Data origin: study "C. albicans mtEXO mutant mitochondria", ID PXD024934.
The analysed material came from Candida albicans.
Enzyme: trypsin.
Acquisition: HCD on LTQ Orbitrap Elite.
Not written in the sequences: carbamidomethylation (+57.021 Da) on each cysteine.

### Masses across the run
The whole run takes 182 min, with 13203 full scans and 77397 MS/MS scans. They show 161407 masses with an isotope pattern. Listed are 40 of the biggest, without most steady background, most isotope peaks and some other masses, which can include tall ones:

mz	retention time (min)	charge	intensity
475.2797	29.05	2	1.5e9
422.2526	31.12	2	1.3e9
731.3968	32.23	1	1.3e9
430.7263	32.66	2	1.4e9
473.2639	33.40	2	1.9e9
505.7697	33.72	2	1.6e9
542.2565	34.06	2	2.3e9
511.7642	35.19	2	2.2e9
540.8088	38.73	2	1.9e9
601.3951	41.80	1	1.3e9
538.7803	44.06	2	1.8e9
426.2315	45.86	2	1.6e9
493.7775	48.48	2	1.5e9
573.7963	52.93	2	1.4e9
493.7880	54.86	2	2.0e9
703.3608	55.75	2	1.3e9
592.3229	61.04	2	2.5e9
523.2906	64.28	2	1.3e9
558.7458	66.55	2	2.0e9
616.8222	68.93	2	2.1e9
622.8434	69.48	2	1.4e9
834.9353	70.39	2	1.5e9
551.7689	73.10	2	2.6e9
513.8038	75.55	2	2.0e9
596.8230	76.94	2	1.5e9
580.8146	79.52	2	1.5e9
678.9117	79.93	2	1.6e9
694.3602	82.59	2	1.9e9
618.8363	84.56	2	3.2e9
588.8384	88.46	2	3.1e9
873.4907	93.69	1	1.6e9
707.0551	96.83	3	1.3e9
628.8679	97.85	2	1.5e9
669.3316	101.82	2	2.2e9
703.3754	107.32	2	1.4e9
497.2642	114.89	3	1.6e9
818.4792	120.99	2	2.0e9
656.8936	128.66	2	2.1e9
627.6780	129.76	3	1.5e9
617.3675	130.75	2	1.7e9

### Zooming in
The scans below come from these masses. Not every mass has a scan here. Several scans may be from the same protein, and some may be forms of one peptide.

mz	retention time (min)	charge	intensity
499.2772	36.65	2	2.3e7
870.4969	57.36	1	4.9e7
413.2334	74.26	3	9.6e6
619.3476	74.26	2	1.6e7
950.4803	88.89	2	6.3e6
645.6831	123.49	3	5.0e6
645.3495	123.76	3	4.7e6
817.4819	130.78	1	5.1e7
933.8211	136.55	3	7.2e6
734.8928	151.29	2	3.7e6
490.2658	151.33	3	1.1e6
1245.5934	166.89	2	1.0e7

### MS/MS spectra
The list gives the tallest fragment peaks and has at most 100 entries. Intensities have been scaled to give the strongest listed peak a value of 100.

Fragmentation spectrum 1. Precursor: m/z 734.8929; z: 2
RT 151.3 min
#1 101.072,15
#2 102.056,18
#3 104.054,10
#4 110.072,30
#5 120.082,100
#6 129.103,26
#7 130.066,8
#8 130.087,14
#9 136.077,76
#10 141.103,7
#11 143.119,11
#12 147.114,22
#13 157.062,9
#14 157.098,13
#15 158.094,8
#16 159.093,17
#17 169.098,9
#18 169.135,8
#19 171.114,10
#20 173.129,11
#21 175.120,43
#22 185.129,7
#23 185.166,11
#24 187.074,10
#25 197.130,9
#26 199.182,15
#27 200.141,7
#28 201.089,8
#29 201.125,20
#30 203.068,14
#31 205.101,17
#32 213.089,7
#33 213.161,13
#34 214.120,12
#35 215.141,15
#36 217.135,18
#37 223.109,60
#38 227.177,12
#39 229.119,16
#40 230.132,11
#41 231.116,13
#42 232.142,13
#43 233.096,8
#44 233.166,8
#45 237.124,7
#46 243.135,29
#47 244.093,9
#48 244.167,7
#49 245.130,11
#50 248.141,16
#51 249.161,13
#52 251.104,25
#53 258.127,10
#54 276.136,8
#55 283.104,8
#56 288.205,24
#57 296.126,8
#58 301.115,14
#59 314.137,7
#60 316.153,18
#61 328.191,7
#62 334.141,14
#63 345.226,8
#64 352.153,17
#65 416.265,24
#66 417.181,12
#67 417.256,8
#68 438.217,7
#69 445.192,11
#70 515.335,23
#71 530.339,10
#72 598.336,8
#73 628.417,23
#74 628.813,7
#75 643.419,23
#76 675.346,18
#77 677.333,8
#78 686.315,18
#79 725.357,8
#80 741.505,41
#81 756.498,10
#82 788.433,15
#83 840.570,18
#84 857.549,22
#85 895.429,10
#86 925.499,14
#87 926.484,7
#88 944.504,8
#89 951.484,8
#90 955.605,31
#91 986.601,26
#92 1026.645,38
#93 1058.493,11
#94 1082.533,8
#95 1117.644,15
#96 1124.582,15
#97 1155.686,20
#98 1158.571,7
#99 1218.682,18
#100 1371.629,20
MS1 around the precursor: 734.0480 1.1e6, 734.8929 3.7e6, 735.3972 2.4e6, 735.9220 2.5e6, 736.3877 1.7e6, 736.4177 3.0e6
Possible sequences:
  SYTMETILLELR (0.99)
Fragment ions:
- Imm-Y, 136.077
- a2, 223.109
- y1, 175.120
- y8, 986.601
- b2, 251.104
- y2, 288.205
- y5, 643.419
- y7, 857.549
- Imm-E, 102.056
- y10, 1218.682
- b3, 352.153
- y9, 1117.644
- b3-H2O, 334.141
- y6, 756.498
- y4, 530.339
- Imm-M, 104.054
- y1-NH3, 158.094
- b2-H2O, 233.096
- y3, 417.256

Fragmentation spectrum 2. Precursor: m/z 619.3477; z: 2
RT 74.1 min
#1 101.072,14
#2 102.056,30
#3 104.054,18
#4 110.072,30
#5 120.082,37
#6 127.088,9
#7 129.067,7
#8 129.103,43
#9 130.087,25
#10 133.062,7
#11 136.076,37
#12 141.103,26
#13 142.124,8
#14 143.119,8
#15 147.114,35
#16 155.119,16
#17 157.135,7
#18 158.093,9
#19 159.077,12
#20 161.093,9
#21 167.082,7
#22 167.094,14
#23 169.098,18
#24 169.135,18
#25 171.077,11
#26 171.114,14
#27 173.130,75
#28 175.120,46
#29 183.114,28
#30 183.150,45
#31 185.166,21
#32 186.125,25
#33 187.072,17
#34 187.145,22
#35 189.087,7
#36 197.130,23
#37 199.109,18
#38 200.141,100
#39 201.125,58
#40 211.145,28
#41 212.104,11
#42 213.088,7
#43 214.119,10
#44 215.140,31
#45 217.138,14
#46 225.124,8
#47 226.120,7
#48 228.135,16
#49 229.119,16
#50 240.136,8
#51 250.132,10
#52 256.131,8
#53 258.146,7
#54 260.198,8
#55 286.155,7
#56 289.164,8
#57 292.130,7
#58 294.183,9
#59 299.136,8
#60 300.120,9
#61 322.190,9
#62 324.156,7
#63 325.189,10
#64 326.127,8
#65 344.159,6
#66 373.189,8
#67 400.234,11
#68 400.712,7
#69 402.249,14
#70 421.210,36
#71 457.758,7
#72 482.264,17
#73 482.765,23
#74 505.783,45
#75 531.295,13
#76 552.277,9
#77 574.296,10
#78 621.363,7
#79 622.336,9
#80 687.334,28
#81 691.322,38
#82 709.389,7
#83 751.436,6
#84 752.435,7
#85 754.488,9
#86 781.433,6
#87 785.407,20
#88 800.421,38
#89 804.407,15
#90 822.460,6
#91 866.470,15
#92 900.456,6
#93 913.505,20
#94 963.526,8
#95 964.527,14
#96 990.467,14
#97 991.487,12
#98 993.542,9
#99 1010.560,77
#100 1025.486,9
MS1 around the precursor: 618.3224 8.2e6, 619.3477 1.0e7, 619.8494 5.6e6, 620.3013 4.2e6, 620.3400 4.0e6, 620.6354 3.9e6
Possible sequences:
  NLPLLNNHFR (0.99)
Fragment ions:
- a2, 200.141
- y8, 1010.560
- y1, 175.120
- y8++, 505.783
- y6, 800.421
- Imm-F, 120.082
- Imm-H, 110.072
- y5, 687.334
- y7, 913.505
- b2, 228.135
- b3, 325.189
- y1-NH3, 158.093
- y2, 322.190
- y6++, 400.712

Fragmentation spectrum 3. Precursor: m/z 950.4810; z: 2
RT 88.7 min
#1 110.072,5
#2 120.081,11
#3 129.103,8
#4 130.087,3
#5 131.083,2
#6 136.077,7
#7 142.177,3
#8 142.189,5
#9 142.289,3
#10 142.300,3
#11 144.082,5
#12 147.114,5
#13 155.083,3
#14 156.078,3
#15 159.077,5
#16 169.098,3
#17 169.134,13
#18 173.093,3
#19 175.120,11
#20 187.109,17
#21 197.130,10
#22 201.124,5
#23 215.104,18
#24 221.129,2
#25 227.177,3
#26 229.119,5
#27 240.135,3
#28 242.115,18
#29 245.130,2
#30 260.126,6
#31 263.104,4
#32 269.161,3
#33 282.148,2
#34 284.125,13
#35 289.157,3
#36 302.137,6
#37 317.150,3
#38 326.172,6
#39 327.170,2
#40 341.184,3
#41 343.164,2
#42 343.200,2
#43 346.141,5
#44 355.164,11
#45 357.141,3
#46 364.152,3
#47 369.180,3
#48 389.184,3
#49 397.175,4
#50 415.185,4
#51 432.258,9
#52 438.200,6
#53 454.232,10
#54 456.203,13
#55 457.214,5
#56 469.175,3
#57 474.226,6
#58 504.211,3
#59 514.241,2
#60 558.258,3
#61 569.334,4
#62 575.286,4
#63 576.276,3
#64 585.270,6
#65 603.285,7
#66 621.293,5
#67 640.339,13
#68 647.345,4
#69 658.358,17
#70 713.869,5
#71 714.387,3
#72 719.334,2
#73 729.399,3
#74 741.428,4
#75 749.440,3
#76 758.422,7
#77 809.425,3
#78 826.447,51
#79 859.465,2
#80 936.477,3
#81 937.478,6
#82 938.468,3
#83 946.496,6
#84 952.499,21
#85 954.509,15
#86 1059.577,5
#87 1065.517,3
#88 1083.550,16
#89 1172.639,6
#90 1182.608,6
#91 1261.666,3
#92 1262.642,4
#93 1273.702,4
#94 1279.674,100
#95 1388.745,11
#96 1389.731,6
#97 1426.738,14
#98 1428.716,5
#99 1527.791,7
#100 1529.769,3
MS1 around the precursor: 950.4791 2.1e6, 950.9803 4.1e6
Possible sequences:
  DVSATFPVEQPAPESGLR (0.99)
Fragment ions:
- y12, 1279.674
- y8, 826.447
- b2, 215.104
- internal-SAT-H2O, 242.115
- y6, 658.358
- a2, 187.109
- y10, 1083.550
- y9, 954.509
- y13, 1426.738
- b3-H2O, 284.125
- y12++, 640.339
- internal-PV-CO, 169.134
- b4-H2O, 355.164
- Imm-F, 120.081
- y1, 175.120
- internal-PV, 197.130
- internal-PVEQ, 454.232
- y4, 432.258
- y14, 1527.791
- b6-H2O, 603.285
- b5, 474.226
- internal-SAT, 260.126
- y9-NH3, 937.478
- b3, 302.137
- internal-PVE, 326.172
- y11, 1182.608
- internal-SA, 159.077
- internal-VE-CO, 201.124
- internal-VE, 229.119
- y13++, 713.869
- b6, 621.293
- y12-NH3, 1262.642
- internal-AT, 173.093
- y12-H2O, 1261.666
- internal-PA, 169.098
- internal-AT-H2O, 155.083
- y7, 729.399
- y8-NH3, 809.425
- internal-SA-CO, 131.083
- internal-FP, 245.130

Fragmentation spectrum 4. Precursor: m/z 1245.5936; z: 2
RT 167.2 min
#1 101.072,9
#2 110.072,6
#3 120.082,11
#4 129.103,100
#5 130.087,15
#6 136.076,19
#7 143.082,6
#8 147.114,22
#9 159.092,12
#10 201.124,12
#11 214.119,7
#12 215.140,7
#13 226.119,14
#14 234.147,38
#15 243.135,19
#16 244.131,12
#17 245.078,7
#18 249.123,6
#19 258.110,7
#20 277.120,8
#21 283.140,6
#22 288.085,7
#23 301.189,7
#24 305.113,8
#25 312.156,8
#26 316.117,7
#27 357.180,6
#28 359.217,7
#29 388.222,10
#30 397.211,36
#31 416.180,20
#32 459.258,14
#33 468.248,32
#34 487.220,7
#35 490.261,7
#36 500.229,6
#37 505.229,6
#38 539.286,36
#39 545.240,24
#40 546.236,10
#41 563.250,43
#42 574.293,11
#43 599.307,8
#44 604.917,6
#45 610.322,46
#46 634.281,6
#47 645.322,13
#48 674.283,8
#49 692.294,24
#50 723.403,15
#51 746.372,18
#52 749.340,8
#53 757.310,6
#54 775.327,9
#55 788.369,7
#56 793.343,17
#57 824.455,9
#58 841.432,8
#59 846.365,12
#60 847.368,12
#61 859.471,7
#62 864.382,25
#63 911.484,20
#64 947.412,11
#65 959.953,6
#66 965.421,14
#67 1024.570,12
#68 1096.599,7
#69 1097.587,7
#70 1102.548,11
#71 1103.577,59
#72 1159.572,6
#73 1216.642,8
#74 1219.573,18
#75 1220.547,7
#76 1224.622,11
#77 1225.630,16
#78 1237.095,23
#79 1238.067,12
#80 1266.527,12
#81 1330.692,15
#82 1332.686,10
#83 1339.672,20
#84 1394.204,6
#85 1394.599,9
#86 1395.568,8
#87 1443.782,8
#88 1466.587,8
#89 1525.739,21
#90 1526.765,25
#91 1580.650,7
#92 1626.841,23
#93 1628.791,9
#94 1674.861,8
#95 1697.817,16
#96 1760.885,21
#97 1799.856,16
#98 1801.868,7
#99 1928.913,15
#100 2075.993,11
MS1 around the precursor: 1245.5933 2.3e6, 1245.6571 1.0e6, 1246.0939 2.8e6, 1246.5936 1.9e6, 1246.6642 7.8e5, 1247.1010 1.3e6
Possible sequences: none found

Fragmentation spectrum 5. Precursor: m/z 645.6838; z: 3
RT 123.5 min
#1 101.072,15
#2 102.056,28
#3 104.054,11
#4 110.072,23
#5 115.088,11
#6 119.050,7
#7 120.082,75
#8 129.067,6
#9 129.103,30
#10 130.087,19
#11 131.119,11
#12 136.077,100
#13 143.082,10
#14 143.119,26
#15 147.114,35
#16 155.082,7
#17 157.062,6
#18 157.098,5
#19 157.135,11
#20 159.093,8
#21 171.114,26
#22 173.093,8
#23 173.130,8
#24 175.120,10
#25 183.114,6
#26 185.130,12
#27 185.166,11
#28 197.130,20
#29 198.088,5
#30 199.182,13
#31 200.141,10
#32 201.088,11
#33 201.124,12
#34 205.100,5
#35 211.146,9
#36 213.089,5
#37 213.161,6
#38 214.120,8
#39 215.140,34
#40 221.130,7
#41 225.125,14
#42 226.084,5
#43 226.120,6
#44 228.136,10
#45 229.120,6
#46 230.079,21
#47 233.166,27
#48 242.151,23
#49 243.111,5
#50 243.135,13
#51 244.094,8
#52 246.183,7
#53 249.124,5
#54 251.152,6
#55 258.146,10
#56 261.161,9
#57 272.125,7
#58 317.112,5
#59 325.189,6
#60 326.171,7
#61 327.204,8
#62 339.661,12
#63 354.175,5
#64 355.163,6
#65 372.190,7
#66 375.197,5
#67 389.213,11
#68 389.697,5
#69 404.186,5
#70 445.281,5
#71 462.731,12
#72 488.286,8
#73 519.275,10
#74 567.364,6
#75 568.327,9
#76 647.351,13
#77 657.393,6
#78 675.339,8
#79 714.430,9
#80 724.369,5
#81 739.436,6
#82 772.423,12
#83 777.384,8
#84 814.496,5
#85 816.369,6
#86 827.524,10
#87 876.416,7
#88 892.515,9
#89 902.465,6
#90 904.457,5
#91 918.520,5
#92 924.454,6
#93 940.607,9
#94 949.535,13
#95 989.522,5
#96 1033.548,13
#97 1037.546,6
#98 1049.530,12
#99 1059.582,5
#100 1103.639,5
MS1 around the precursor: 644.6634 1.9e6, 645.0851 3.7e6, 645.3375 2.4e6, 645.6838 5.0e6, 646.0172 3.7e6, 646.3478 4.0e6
Possible sequences:
  VAAETMNNYLLFGHLIK selected as M+1 (0.90)
Fragment ions:
- Imm-Y, 136.077
- Imm-F, 120.082
- y1, 147.114
- y1-H2O, 129.103
- Imm-E, 102.056
- b2, 171.114
- a2, 143.119
- Imm-H, 110.072
- b3, 242.151
- y1-NH3, 130.087
- Imm-M, 104.054
- y7, 827.524
- y6, 714.430
- y8, 940.607
- internal-AAE, 272.125
- y5, 567.364

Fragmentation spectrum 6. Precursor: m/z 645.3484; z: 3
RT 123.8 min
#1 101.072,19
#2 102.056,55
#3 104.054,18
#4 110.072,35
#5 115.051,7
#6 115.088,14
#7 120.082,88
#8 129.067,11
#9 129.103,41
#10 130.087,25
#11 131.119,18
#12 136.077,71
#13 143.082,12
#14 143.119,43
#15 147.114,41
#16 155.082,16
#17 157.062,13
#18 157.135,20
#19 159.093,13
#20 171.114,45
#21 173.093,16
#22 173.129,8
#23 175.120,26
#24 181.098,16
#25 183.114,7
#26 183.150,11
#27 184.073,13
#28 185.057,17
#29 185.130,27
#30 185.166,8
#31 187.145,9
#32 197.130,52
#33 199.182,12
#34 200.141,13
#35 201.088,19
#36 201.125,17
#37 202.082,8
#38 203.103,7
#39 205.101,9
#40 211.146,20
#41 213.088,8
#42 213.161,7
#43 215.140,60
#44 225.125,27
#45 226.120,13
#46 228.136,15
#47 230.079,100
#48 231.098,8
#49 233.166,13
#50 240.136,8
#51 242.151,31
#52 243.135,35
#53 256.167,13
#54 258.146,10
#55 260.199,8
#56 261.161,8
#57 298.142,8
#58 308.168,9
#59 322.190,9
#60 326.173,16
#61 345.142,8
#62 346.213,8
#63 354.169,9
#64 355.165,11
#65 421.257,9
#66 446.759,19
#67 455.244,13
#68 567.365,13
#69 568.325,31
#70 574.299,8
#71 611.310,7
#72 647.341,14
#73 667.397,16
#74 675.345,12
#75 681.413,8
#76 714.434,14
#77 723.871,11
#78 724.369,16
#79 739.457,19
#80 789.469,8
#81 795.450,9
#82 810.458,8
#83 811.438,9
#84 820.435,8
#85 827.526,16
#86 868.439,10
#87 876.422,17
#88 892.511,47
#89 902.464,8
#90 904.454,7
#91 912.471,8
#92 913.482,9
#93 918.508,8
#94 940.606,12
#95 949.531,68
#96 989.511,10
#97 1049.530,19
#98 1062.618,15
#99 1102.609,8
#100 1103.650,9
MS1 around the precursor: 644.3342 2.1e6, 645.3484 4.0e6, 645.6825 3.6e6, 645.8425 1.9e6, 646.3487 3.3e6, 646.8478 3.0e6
Possible sequences:
  VAAETMNNYLLFGHLIK (0.99)
Fragment ions:
- Imm-F, 120.082
- Imm-Y, 136.077
- Imm-E, 102.056
- b2, 171.114
- a2, 143.119
- y1, 147.114
- y1-H2O, 129.103
- Imm-H, 110.072
- b3, 242.151
- y1-NH3, 130.087
- Imm-M, 104.054
- y7, 827.526
- y6, 714.434
- internal-LFGH, 455.244
- y5, 567.365
- y8, 940.606
- internal-GHLI, 421.257
- y3++, 187.145
- y2, 260.199

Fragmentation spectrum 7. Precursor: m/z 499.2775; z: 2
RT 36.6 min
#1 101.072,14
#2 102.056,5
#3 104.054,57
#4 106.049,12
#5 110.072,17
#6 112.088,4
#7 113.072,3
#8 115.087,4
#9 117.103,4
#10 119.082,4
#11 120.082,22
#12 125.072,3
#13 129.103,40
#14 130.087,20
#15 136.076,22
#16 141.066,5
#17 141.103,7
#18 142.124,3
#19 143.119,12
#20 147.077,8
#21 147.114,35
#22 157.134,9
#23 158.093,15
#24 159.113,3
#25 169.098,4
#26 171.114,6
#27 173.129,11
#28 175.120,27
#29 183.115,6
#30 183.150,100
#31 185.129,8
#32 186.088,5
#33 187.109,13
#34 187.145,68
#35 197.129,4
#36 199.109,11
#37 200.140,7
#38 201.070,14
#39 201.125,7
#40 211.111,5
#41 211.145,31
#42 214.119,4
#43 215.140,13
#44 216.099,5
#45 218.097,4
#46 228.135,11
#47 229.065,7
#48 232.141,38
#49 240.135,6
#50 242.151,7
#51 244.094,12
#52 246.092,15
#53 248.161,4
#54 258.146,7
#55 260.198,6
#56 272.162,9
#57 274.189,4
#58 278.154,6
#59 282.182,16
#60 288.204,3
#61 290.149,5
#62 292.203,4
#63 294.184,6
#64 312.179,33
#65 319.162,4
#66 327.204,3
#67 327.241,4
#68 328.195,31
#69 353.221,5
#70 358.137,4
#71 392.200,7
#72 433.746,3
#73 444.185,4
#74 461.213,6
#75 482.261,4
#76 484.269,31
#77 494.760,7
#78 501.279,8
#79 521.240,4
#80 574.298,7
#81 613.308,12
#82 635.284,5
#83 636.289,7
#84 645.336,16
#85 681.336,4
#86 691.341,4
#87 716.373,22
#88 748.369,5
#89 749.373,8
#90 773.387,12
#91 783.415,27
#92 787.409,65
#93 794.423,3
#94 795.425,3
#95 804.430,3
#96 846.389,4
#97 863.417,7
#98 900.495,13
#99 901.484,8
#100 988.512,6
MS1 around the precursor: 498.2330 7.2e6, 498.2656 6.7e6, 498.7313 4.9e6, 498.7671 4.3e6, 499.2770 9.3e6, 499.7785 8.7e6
Possible sequences:
  PIAAAINDGR (0.90)
  TIGISVDHR (0.05)
Fragment ions, assuming the first:
- a2, 183.150
- y8, 787.409
- y2, 232.141
- b2, 211.145
- y1, 175.120
- y7, 716.373
- b3, 282.182
- y6, 645.336
- y1-NH3, 158.093
- y9, 900.495
- y5, 574.298
- y4, 461.213
- b4, 353.221
- y4-NH3, 444.185
- internal-AAA, 214.119
- Imm-R-NH3, 112.088
- internal-IAAA, 327.204

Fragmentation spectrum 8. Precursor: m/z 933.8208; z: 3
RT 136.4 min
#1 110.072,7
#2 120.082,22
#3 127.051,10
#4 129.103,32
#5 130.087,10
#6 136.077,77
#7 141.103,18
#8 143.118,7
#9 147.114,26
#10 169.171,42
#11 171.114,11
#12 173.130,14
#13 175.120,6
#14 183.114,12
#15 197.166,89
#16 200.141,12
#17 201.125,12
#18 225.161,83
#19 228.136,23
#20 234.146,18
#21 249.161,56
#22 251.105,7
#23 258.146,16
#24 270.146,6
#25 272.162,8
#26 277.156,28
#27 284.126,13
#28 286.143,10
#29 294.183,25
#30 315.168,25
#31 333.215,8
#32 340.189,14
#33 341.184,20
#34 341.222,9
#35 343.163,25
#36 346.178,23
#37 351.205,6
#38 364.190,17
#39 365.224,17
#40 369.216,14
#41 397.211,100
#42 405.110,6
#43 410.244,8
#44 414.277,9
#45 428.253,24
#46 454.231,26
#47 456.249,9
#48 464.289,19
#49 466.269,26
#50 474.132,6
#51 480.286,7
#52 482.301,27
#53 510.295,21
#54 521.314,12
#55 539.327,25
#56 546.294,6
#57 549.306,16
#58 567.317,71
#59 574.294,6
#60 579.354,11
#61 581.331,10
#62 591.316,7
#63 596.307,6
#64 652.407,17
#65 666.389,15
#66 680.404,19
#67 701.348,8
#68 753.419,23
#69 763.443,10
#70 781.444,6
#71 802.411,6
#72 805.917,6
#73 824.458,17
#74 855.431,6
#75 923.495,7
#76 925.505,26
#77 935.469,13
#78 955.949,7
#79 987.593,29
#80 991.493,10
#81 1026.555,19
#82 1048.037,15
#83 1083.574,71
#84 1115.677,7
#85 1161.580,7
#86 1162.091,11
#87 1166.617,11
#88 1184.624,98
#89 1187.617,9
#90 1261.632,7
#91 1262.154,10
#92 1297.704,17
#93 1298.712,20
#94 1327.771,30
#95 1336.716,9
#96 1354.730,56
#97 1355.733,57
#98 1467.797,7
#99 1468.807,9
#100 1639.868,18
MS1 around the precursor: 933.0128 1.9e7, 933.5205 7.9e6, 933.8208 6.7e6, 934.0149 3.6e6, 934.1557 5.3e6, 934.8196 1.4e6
Possible sequences:
  IYSLNIICDESYPDKPPIVTFVSK selected as M+1 (0.98)
Fragment ions:
- Imm-Y, 136.077
- a2, 249.161
- y1-H2O, 129.103
- y12, 1327.771
- y9, 987.593
- b2, 277.156
- y1, 147.114
- internal-SLN, 315.168
- internal-SLNI, 428.253
- b3-H2O, 346.178
- Imm-F, 120.082
- internal-PDK, 341.184
- y6, 680.404
- y2, 234.146
- b3, 364.190
- y18++, 1048.037
- y20++ M+1, 1162.091
- y5, 581.331
- y17++, 991.493
- y1-NH3, 130.087
- internal-LNI, 341.222
- y3, 333.215
- b5, 591.316
- y10, 1115.677
- y20++, 1161.580
- y4, 480.286
- y22++, 1261.632
- internal-CDE, 405.110
- b5-NH3, 574.294

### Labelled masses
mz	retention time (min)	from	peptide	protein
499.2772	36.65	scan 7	PIAAAINDGR	-
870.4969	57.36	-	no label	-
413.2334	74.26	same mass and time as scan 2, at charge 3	NLPLLNNHFR	RPL13
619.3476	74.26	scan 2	NLPLLNNHFR	RPL13
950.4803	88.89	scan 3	DVSATFPVEQPAPESGLR	RPL13
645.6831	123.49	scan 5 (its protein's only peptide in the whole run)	VAAETMNNYLLFGHLIK selected as M+1	NOP15 (rests on one peptide)
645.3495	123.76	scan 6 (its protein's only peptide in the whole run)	VAAETMNNYLLFGHLIK	NOP15 (rests on one peptide)
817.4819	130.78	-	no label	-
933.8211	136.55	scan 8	IYSLNIICDESYPDKPPIVTFVSK selected as M+1	MMS2
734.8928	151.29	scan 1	SYTMETILLELR	MMS2
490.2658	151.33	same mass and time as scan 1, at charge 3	SYTMETILLELR	MMS2
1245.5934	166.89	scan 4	no label	-

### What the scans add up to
- Scans 1 and 8: 2 peptides of E2 ubiquitin-conjugating protein (MMS2, A0A1D8PFF9). These scans cover residues 57-80 and 106-117 of its 137 residues.
- Scans 2 and 3: 2 peptides of Large ribosomal subunit protein eL13 (RPL13, O59931). These scans cover residues 6-15 and 142-159 of its 202 residues.